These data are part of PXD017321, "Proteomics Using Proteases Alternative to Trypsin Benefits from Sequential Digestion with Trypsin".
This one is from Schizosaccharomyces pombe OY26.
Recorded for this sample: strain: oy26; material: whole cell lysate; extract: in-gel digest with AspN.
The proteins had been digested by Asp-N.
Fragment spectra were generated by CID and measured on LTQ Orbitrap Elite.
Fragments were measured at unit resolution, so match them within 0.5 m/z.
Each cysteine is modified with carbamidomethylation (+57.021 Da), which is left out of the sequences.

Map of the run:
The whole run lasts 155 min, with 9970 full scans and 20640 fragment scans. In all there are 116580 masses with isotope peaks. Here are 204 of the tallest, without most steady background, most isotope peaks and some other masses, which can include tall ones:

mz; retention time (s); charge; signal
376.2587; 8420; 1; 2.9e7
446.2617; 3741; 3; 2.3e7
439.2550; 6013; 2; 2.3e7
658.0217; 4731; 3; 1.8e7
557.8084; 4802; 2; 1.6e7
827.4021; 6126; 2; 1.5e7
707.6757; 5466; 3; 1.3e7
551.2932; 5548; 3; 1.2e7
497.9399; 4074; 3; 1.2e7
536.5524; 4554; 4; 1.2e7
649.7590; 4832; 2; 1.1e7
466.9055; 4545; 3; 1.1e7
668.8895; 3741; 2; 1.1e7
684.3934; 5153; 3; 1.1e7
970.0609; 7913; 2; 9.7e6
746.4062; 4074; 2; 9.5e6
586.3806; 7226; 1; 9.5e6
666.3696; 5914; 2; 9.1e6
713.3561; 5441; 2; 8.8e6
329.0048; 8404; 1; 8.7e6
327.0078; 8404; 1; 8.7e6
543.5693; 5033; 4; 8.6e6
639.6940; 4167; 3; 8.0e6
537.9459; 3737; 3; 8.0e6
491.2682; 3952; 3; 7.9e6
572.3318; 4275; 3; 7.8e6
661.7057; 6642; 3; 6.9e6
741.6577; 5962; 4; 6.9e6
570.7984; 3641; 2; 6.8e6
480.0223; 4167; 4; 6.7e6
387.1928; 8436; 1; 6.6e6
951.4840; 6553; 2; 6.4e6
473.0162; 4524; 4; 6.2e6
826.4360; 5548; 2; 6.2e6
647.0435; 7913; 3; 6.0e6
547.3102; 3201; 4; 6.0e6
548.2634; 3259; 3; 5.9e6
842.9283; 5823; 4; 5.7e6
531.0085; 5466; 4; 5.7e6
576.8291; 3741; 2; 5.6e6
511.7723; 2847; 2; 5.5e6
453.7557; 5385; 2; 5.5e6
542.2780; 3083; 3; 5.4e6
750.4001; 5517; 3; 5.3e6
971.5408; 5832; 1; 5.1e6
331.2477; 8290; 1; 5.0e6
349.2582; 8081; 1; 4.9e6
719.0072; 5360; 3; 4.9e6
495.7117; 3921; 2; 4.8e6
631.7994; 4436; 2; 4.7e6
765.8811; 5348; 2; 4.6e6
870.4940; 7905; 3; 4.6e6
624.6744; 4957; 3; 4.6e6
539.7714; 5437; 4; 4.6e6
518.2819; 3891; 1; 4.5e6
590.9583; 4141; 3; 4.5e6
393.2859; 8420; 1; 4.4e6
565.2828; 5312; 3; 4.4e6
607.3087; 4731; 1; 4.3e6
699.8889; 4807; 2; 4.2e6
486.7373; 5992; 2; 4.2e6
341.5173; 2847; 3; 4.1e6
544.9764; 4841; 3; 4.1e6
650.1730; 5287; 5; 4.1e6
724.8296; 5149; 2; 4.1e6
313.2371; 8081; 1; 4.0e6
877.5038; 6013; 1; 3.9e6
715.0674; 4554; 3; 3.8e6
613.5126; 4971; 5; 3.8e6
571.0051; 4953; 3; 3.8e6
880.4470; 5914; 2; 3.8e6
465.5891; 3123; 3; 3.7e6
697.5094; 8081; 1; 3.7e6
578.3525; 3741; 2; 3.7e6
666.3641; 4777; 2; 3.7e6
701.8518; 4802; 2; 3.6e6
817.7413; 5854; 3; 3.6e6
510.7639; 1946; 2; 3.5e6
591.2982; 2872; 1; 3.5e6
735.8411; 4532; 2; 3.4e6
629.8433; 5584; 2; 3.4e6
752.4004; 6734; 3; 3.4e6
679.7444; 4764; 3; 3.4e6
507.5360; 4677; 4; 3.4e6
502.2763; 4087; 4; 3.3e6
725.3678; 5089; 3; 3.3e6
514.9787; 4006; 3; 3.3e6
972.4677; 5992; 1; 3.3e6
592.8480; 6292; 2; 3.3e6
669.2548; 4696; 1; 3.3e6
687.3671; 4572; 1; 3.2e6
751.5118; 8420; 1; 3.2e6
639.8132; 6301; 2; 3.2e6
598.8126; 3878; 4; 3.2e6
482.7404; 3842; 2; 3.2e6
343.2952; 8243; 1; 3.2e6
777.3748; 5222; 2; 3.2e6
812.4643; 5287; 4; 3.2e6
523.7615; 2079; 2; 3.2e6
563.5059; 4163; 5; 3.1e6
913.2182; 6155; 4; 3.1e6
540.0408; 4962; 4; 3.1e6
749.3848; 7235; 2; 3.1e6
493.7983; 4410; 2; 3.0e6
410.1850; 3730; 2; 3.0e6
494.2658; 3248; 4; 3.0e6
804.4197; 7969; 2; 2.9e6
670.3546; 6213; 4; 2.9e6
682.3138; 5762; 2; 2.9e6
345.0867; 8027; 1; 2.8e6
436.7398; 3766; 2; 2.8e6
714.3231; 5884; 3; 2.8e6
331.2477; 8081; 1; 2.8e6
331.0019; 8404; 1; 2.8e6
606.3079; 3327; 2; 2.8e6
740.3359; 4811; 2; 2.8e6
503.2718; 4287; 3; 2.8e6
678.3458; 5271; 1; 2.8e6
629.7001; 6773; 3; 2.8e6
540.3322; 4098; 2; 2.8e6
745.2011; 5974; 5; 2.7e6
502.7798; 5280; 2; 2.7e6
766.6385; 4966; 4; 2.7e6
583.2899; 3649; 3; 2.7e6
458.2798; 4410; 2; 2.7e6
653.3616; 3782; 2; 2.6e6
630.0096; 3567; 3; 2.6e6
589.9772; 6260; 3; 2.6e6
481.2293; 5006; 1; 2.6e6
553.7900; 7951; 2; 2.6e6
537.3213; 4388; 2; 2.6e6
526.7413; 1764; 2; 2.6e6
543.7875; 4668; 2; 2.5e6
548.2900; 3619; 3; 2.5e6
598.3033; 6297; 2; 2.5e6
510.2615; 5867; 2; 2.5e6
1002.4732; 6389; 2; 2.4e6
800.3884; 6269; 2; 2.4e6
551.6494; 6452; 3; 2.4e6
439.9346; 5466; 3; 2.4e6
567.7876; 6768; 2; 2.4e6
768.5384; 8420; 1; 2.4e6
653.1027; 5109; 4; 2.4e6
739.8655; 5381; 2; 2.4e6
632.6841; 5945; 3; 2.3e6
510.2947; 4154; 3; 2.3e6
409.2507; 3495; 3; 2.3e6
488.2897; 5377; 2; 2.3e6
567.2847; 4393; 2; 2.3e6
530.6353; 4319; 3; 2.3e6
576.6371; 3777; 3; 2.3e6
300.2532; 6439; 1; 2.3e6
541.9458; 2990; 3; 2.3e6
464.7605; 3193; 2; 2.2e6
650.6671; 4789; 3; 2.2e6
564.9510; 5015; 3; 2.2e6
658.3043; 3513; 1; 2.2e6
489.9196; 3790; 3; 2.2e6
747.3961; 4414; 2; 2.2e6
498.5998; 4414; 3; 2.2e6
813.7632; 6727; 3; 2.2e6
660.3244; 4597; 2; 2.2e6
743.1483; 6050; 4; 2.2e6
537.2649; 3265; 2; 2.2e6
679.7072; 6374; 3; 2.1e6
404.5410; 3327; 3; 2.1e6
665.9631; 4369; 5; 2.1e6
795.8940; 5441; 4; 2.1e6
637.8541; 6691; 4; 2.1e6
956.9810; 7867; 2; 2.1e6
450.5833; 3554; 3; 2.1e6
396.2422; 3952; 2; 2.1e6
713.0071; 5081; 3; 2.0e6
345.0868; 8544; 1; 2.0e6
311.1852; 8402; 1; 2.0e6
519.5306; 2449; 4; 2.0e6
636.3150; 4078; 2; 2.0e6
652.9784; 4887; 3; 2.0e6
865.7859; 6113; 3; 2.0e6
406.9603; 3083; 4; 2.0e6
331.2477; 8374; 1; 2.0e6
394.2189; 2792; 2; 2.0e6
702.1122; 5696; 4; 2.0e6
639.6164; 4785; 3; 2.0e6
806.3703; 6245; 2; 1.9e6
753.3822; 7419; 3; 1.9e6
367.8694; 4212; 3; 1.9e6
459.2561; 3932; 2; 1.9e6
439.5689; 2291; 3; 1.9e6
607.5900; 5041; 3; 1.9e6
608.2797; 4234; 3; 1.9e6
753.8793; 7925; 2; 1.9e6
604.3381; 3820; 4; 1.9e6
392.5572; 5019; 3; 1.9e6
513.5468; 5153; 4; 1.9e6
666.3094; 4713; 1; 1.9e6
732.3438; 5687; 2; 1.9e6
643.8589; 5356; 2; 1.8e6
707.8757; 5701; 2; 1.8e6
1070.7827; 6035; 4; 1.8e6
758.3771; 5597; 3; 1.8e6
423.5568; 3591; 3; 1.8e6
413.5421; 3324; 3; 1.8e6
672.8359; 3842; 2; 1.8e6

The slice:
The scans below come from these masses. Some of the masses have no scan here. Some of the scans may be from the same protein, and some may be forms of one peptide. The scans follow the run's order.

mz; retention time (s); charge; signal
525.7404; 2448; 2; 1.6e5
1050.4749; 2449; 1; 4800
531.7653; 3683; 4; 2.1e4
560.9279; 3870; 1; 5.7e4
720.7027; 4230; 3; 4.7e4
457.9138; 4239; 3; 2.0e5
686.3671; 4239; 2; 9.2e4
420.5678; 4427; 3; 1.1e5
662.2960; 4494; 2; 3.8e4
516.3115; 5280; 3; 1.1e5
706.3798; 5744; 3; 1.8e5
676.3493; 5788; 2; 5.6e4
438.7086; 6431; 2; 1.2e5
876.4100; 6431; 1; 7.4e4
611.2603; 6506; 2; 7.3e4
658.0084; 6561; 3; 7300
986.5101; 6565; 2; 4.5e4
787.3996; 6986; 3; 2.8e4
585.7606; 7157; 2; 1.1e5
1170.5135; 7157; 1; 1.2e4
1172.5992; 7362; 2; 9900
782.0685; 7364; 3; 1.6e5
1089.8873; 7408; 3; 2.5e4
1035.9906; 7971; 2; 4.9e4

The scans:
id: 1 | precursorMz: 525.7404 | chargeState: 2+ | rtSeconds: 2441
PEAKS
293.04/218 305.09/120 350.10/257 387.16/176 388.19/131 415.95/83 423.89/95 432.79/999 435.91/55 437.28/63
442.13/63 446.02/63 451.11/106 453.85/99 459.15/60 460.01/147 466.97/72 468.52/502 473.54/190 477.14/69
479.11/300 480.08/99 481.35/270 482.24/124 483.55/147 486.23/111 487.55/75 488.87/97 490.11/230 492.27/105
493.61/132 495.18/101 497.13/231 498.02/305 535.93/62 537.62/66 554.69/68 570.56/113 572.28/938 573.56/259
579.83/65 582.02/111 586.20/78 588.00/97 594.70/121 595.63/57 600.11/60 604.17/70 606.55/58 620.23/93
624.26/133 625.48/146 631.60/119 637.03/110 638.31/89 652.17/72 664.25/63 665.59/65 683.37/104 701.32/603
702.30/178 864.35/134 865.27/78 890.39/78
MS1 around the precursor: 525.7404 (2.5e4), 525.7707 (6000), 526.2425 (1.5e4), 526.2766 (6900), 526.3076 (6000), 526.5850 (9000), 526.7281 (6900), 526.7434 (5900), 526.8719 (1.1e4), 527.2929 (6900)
Rank 1: DAYEGKPEAA (secure)
Source protein: Aromatic amino acid aminotransferase C56E4.03 (SPAC56E4.03, O14192)
Identified fragments: 350.10 -> b3 | 387.16 -> y4 | 432.79 -> y8^2+ | 451.11 -> a4 | 468.52 -> y9^2+ | 479.11 -> b4 | 480.08 -> b4 iso1 | 572.28 -> y6 | 664.25 -> b6 | 701.32 -> y7 | 702.30 -> y7 iso1 | 864.35 -> y8 | 865.27 -> y8 iso1 | 890.39 -> b8

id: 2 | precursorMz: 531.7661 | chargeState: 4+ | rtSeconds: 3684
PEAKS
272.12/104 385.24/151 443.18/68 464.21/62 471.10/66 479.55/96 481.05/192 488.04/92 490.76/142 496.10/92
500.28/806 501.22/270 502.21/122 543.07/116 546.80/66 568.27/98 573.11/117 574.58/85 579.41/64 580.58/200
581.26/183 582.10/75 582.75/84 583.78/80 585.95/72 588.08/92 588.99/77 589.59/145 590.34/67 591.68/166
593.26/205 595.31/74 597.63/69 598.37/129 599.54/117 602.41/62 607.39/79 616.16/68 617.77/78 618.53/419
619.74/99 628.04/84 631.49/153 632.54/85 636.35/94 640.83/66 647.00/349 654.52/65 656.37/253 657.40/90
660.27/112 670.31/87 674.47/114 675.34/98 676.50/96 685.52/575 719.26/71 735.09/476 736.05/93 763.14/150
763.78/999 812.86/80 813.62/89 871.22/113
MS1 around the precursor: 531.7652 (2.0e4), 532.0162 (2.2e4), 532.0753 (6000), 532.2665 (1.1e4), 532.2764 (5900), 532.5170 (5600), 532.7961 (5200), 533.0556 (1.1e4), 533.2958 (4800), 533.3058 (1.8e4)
Rank 1: no peptide assigned

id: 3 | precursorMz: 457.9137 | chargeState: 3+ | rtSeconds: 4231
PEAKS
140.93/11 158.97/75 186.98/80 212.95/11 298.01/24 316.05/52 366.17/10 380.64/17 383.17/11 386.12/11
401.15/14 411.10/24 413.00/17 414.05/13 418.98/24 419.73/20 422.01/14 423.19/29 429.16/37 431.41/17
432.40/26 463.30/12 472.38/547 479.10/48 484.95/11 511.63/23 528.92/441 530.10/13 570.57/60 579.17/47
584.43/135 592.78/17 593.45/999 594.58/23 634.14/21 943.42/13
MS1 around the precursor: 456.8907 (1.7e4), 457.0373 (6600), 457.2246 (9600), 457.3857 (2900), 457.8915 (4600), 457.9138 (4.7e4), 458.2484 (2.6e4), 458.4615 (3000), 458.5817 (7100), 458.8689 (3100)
Rank 1: DAEIPAINSWKK (probable)
Source protein: Aromatic amino acid aminotransferase C56E4.03 (SPAC56E4.03, O14192)
Identified fragments: 186.98 -> b2 | 298.01 -> b3-18 | 316.05 -> b3 | 411.10 -> b4-18 | 429.16 -> b4 | 472.38 -> y8^2+ | 528.92 -> y9^2+ | 579.17 -> b6-18 | 584.43 -> y10-18^2+ | 593.45 -> y10^2+

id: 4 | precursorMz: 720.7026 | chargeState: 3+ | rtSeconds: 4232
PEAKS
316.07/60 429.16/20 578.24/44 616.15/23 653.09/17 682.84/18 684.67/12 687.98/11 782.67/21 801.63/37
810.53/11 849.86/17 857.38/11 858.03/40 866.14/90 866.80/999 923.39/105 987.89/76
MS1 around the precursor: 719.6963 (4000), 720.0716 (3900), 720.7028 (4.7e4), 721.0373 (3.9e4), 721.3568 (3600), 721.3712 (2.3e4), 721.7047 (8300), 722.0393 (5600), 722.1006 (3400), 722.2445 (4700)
Compared with scan 3, the neutral mass is about 788.37 Da heavier. Shared peaks include scan 3's b3 and b4. Moved by the same mass, divided by the ion's charge: that scan's y8^2+ to 866.80 (y16^2+ here), y9^2+ to 923.39 (y17^2+ here), y10^2+ to 987.89 (y18^2+ here).
Rank 1: DAEIPAINSWKKDSSNSGKL (uncertain)
Source protein: Aromatic amino acid aminotransferase C56E4.03 (SPAC56E4.03, O14192), if the peptide is right
Identified fragments: 316.07 -> b3 | 429.16 -> b4 | 578.24 -> y16^3+ | 782.67 -> y14^2+ | 866.80 -> y16^2+ | 923.39 -> y17^2+ | 987.89 -> y18^2+

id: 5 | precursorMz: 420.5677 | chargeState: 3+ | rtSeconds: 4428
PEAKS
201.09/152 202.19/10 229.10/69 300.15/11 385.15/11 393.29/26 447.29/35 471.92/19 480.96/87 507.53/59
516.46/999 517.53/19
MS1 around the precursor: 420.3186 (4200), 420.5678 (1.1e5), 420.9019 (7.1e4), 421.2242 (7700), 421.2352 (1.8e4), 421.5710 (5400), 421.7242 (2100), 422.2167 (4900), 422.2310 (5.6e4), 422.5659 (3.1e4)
Rank 1: DIALRMLTNRG (probable)
Source protein: Aromatic amino acid aminotransferase C56E4.03 (SPAC56E4.03, O14192)
Identified fragments: 201.09 -> a2 | 229.10 -> b2 | 447.29 -> y4 | 480.96 -> y8^2+ | 507.53 -> y9-18^2+ | 516.46 -> y9^2+

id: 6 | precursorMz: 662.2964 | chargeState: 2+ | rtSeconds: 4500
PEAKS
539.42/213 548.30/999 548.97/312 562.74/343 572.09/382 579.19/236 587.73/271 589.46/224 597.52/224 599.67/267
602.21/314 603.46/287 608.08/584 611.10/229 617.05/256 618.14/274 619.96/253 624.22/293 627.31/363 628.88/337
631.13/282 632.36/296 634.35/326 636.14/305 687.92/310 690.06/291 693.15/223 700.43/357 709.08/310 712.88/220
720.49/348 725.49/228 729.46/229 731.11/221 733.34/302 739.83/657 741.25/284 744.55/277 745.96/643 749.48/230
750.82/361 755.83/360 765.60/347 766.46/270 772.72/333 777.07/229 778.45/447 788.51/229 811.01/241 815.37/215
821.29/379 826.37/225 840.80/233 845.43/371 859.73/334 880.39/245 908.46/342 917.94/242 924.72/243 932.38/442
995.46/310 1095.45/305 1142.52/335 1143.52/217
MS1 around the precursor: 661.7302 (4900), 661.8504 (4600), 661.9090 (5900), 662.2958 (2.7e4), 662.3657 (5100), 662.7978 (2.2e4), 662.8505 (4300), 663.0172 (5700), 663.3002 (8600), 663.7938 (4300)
Rank 1: DIYSGRESSFY (secure)
Source protein: Serine/threonine-protein kinase ppk29 (ppk29, Q9USS2)
Identified fragments: 548.30 -> y9^2+ | 632.36 -> y5 | 788.51 -> y6 | 821.29 -> b7 | 845.43 -> y7 | 880.39 -> a8 | 908.46 -> b8 | 932.38 -> y8 | 995.46 -> b9 | 1095.45 -> y9 | 1142.52 -> b10 | 1143.52 -> b10 iso1

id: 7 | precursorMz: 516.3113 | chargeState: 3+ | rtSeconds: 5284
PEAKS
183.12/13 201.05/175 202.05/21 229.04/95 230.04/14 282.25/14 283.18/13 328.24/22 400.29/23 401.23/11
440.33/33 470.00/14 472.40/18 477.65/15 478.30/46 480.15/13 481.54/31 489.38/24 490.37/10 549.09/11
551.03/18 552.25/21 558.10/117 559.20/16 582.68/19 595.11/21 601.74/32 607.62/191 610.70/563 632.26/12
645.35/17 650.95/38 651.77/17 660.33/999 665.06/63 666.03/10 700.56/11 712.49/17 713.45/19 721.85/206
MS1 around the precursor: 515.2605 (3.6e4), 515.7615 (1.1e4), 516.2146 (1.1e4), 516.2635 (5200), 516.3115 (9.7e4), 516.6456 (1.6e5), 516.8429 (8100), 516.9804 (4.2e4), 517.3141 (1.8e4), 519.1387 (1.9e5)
Rank 1: DLVGGKLKKFLELS (probable)
Source protein: Serine O-succinyltransferase (cys2, Q10341)
Identified fragments: 201.05 -> a2 or y2-18 | 229.04 -> b2 | 328.24 -> b3 | 440.33 -> y12^3+ | 478.30 -> y13^3+ | 489.38 -> y8^2+ | 552.25 -> b6-18 | 610.70 -> y11^2+ | 650.95 -> y12-18^2+ | 660.33 -> y12^2+ | 665.06 -> b12^2+ | 721.85 -> b13^2+

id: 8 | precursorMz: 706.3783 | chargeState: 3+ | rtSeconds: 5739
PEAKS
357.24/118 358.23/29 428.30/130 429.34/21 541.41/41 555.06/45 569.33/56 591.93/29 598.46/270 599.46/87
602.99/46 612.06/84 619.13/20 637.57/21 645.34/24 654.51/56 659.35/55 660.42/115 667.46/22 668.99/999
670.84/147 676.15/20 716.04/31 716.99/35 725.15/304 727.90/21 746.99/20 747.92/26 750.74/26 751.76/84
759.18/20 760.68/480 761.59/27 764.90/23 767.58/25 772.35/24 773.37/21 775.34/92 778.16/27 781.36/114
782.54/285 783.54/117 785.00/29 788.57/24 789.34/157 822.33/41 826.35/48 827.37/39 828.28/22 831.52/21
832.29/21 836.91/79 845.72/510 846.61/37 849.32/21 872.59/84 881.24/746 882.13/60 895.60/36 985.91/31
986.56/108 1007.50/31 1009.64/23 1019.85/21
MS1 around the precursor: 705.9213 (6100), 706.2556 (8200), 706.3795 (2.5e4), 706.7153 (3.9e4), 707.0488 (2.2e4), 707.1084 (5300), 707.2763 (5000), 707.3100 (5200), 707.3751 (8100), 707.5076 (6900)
Rank 1: DRAPEPDPETNLIAGLAPLK (secure)
Source protein: Serine O-succinyltransferase (cys2, Q10341)
Identified fragments: 357.24 -> y3 | 358.23 -> y3 iso1 | 428.30 -> y4 | 429.34 -> y4 iso1 | 541.41 -> y5 | 569.33 -> b5 | 598.46 -> y6 | 599.46 -> y6 iso1 | 612.06 -> b11^2+ or y12-17^2+ | 668.99 -> y13^2+ | 725.15 -> b13^2+ | 760.68 -> b14^2+ | 775.34 -> y15^2+ | 781.36 -> b7 | 782.54 -> y8 | 783.54 -> y8 iso1 | 789.34 -> b15^2+ | 845.72 -> b16^2+ | 881.24 -> b17^2+ | 895.60 -> y9 | 1007.50 -> b9 | 1009.64 -> y10

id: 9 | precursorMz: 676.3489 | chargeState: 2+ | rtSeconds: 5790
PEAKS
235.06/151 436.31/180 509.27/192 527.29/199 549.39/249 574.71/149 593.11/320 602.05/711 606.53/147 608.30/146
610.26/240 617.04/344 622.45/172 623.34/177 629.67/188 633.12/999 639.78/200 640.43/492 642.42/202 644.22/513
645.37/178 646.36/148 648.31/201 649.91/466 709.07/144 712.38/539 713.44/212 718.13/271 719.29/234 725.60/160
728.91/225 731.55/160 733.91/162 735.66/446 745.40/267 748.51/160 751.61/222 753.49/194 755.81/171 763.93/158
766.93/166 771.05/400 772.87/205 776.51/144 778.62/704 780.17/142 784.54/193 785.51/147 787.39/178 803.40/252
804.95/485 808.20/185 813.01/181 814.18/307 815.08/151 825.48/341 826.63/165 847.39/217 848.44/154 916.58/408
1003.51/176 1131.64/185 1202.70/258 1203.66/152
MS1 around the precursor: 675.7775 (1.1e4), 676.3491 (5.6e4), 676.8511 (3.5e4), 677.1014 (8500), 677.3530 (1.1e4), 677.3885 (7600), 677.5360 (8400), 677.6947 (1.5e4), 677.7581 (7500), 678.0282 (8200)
Rank 1: DPNSLLYISKAM (secure)
Source protein: Serine O-succinyltransferase (cys2, Q10341)
Identified fragments: 436.31 -> y4 | 509.27 -> b5-18 | 527.29 -> b5 | 549.39 -> y5 | 602.05 -> b11^2+ | 622.45 -> b6-18 | 623.34 -> b6-17 | 640.43 -> b6 | 712.38 -> y6 | 713.44 -> y6 iso1 | 803.40 -> b7 | 825.48 -> y7 | 826.63 -> y7 iso1 | 916.58 -> b8 | 1003.51 -> b9 | 1131.64 -> b10 | 1202.70 -> b11 | 1203.66 -> b11 iso1

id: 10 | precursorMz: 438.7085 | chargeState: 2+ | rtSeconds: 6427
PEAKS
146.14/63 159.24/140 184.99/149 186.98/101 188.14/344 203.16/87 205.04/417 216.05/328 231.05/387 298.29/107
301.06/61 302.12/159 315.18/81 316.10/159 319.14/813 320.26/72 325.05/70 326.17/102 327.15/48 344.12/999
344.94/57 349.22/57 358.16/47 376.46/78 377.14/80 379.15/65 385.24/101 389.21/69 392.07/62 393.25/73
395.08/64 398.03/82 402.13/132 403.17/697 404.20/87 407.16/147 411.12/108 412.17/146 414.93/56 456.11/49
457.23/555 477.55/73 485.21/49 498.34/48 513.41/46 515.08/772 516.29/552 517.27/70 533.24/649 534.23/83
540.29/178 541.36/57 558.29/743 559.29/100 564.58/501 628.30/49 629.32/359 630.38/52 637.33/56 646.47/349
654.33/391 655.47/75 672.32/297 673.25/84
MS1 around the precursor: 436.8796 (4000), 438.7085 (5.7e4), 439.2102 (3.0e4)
Rank 1: DDILTNW (secure)
Source protein: Aromatic amino acid aminotransferase C56E4.03 (SPAC56E4.03, O14192)
Identified fragments: 159.24 -> immonium W | 203.16 -> a2 | 205.04 -> y1 | 231.05 -> b2 | 301.06 -> y2-18 | 302.12 -> y2-17 | 316.10 -> a3 | 319.14 -> y2 | 326.17 -> b3-18 | 344.12 -> b3 | 402.13 -> y3-18 | 457.23 -> b4 | 533.24 -> y4 | 534.23 -> y4 iso1 | 540.29 -> b5-18 | 541.36 -> b5-18 iso1 | 558.29 -> b5 | 559.29 -> b5 iso1 | 628.30 -> y5-18 | 646.47 -> y5 | 654.33 -> b6-18 | 655.47 -> b6-18 iso1 | 672.32 -> b6 | 673.25 -> b6 iso1

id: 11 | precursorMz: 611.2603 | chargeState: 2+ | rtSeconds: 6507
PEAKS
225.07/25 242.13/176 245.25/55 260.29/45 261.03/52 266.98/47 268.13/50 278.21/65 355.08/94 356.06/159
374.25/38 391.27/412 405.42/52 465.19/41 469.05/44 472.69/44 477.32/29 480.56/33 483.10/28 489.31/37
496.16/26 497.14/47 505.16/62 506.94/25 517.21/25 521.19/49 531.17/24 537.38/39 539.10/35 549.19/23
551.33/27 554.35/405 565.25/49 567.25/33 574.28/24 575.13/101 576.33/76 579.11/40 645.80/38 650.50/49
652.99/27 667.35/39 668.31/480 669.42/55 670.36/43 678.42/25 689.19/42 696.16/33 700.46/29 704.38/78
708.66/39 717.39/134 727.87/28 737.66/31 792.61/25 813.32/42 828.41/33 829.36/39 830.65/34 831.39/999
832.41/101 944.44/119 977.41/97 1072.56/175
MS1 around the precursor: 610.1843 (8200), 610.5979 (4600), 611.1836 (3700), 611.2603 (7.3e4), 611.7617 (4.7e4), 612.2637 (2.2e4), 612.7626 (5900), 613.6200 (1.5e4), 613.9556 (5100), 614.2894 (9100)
Rank 1: DEPYYYLQM (secure)
Source protein: Aromatic amino acid aminotransferase C56E4.03 (SPAC56E4.03, O14192)
Identified fragments: 245.25 -> b2 | 278.21 -> y2 | 374.25 -> y3-17 | 391.27 -> y3 | 537.38 -> y4-17 | 554.35 -> y4 | 668.31 -> b5 | 669.42 -> b5 iso1 | 700.46 -> y5-17 | 717.39 -> y5 | 813.32 -> b6-18 | 831.39 -> b6 | 832.41 -> b6 iso1 | 944.44 -> b7 | 977.41 -> y7 | 1072.56 -> b8

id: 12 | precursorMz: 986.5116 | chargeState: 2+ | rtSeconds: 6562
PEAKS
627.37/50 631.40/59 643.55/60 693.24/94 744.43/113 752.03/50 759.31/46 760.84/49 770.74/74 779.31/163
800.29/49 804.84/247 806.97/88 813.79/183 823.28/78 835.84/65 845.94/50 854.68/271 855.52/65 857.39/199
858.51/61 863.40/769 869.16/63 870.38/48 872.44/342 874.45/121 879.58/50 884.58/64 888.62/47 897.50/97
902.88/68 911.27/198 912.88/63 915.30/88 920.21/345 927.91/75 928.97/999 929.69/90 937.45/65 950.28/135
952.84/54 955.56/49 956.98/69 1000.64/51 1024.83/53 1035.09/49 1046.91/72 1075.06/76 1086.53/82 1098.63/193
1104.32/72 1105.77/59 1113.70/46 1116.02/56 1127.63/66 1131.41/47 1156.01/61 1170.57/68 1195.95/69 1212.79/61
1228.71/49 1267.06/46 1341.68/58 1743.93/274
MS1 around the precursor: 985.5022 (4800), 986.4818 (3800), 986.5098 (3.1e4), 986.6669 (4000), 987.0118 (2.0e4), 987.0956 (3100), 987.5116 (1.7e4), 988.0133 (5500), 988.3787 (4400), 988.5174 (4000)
Rank 1: DVSAEEIIKLNEDTSVLP (secure)
Source protein: Serine O-succinyltransferase (cys2, Q10341)
Identified fragments: 631.40 -> y6 | 744.43 -> b7 | 857.39 -> b8 or y8-17 | 872.44 -> b16^2+ | 874.45 -> y8 | 879.58 -> y16^2+ | 920.21 -> y17-18^2+ or b17-18^2+ | 928.97 -> y17^2+ or b17^2+ | 1098.63 -> b10 | 1212.79 -> b11 | 1228.71 -> y11 | 1341.68 -> b12 | 1743.93 -> b16

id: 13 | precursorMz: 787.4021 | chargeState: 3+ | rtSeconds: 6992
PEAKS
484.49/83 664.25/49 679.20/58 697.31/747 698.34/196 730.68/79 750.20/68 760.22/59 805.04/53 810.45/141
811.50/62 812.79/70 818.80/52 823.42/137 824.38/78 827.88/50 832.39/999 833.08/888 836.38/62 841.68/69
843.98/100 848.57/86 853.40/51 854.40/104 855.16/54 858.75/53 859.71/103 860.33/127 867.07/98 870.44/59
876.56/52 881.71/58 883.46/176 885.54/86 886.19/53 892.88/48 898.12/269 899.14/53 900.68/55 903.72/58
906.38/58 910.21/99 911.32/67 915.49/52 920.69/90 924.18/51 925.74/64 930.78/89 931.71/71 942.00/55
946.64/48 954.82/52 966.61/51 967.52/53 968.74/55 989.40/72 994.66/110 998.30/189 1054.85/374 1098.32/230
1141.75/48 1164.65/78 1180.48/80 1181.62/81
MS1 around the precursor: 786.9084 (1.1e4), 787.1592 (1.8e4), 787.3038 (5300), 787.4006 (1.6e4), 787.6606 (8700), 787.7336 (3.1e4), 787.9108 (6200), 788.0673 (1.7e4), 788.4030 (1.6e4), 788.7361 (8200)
Rank 1: DKAFTNEQFVKELIPSFLSM[Oxidation] (probable)
Source protein: Aromatic amino acid aminotransferase C56E4.03 (SPAC56E4.03, O14192)
Identified fragments: 697.31 -> y6 | 698.34 -> y6 iso1 | 810.45 -> y7 | 811.50 -> y7 iso1 | 823.42 -> b14-18^2+ | 832.39 -> b14^2+ | 998.30 -> b17^2+ | 1054.85 -> b18^2+ | 1098.32 -> b19^2+ | 1180.48 -> b10 or y10

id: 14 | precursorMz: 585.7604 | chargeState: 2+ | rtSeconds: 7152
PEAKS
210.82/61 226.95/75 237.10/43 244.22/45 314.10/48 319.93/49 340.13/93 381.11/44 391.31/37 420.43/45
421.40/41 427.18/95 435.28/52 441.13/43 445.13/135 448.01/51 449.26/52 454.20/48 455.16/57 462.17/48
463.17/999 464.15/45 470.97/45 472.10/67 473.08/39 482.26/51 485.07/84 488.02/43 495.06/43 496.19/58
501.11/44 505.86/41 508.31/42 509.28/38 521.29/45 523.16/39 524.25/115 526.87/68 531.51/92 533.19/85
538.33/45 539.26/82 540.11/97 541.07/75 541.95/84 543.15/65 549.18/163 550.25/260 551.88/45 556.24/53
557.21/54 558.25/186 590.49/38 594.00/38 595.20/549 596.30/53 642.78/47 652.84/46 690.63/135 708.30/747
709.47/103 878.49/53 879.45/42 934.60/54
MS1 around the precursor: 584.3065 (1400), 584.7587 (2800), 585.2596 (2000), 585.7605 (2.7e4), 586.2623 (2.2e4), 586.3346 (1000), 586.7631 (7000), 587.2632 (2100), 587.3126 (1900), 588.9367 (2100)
Rank 1: DQFGFLPESM (secure)
Source protein: Aromatic amino acid aminotransferase C56E4.03 (SPAC56E4.03, O14192)
Identified fragments: 226.95 -> b2-17 | 237.10 -> y2 | 244.22 -> b2 | 445.13 -> y4-18 | 448.01 -> b4 | 463.17 -> y4 | 464.15 -> y4 iso1 | 558.25 -> y5-18 | 595.20 -> b5 | 596.30 -> b5 iso1 | 708.30 -> b6 | 709.47 -> b6 iso1 | 934.60 -> b8

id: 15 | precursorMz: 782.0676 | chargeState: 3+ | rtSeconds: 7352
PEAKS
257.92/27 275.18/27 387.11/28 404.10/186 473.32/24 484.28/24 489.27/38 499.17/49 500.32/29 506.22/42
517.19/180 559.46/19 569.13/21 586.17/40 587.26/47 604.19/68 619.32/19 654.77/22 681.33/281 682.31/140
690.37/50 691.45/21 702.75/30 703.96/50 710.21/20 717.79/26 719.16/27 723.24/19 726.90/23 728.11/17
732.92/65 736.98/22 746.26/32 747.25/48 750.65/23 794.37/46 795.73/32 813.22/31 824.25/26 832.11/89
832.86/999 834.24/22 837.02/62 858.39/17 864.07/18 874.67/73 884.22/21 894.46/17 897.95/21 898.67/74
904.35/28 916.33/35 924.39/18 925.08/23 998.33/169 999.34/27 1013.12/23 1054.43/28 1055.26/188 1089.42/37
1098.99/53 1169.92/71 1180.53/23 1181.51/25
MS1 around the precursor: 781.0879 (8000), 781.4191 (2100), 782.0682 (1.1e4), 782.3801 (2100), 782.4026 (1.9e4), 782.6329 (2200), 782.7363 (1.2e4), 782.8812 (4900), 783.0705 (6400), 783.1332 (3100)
Compared with scan 13, the neutral mass is about 16.00 Da lighter. Shared peaks include scan 13's b14^2+ and b17^2+. Moved by the same mass: that scan's y6 to 681.33, y7 to 794.37.
Rank 1: DKAFTNEQFVKELIPSFLSM (secure)
Source protein: Aromatic amino acid aminotransferase C56E4.03 (SPAC56E4.03, O14192)
Identified fragments: 404.10 -> b7^2+ | 681.33 -> y6 | 682.31 -> y6 iso1 | 794.37 -> y7 | 832.86 -> b14^2+ | 998.33 -> b17^2+ | 1180.53 -> b10

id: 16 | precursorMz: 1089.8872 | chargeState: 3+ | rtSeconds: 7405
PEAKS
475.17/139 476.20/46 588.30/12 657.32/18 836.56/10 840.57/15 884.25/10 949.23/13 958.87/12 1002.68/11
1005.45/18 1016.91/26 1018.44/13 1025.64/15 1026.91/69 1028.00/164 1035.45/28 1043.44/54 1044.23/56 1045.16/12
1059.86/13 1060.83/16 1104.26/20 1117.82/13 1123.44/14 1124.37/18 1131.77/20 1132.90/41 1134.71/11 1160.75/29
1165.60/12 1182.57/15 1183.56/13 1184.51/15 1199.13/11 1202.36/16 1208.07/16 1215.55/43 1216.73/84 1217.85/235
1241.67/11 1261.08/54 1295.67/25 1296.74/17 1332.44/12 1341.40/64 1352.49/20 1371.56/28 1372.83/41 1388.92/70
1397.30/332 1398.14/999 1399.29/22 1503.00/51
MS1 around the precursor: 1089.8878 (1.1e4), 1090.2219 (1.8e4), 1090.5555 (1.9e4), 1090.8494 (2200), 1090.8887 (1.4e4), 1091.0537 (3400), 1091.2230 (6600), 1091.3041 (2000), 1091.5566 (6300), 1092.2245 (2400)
Rank 1: DSILVEKYSFPSALQSMRPLGLSCIPIDM (probable)
Source protein: Aromatic amino acid aminotransferase C56E4.03 (SPAC56E4.03, O14192)
Identified fragments: 475.17 -> y4 | 476.20 -> y4 iso1 | 1026.91 -> b18^2+ | 1035.45 -> b9 | 1043.44 -> y19^2+ | 1215.55 -> y11 | 1216.73 -> b22^2+ | 1261.08 -> b23^2+ | 1371.56 -> y12 | 1397.30 -> b25^2+

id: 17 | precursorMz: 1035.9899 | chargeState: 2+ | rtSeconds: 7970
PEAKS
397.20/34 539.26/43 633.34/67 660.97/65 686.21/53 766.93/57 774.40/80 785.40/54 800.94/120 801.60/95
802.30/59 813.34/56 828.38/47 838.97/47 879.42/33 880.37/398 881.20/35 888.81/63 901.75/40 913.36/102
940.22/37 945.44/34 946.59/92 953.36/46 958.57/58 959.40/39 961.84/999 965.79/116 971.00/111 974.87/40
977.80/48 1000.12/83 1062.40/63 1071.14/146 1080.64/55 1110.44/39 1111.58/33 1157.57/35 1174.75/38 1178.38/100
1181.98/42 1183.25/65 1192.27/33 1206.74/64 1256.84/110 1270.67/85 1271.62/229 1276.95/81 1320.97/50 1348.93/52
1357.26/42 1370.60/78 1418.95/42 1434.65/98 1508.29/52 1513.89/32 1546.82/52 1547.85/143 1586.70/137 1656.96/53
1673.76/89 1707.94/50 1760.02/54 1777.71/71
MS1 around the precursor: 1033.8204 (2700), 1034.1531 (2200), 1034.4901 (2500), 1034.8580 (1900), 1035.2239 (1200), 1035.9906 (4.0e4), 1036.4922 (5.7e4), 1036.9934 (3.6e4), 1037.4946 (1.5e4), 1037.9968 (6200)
Rank 1: DPSVSPAFCPDFLIETYL (uncertain)
Source protein: Serine O-succinyltransferase (cys2, Q10341), if the peptide is right
Identified fragments: 801.60 -> b8 | 961.84 -> b9 | 1270.67 -> y10 | 1546.82 -> b14

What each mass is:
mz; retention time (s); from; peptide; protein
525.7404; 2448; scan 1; DAYEGKPEAA; SPAC56E4.03
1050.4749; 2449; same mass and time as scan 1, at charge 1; DAYEGKPEAA; SPAC56E4.03
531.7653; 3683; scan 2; no label; -
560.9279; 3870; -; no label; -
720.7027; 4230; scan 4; DAEIPAINSWKKDSSNSGKL (uncertain); SPAC56E4.03, if the peptide is right
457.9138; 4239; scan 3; DAEIPAINSWKK; SPAC56E4.03
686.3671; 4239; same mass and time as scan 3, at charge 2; DAEIPAINSWKK; SPAC56E4.03
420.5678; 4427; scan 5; DIALRMLTNRG; SPAC56E4.03
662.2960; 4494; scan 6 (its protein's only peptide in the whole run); DIYSGRESSFY; ppk29 (rests on one peptide)
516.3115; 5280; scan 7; DLVGGKLKKFLELS; cys2
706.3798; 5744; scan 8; DRAPEPDPETNLIAGLAPLK; cys2
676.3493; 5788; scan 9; DPNSLLYISKAM; cys2
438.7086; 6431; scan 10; DDILTNW; SPAC56E4.03
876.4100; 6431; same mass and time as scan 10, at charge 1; DDILTNW; SPAC56E4.03
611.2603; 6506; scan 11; DEPYYYLQM; SPAC56E4.03
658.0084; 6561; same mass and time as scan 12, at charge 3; DVSAEEIIKLNEDTSVLP; cys2
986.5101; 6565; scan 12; DVSAEEIIKLNEDTSVLP; cys2
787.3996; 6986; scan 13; DKAFTNEQFVKELIPSFLSM[Oxidation]; SPAC56E4.03
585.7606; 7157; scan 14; DQFGFLPESM; SPAC56E4.03
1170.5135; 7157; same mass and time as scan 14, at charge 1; DQFGFLPESM; SPAC56E4.03
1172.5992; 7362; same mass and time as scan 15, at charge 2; DKAFTNEQFVKELIPSFLSM; SPAC56E4.03
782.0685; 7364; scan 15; DKAFTNEQFVKELIPSFLSM; SPAC56E4.03
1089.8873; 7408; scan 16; DSILVEKYSFPSALQSMRPLGLSCIPIDM; SPAC56E4.03
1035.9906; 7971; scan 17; DPSVSPAFCPDFLIETYL (uncertain); cys2, if the peptide is right

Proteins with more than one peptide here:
- Scans 1, 3, 5, 10, 11, 13, 14, 15 and 16: 8 peptides of Aromatic amino acid aminotransferase C56E4.03 (SPAC56E4.03, O14192). These scans cover residues 57-68, 140-196 and 245-283 of its 474 residues. Scan 4 may belong here too.
- Scans 7, 8, 9 and 12: 4 peptides of Serine O-succinyltransferase (cys2, Q10341). These scans cover residues 342-353, 384-401, 412-431 and 491-504 of its 504 residues. Scan 17 may belong here too.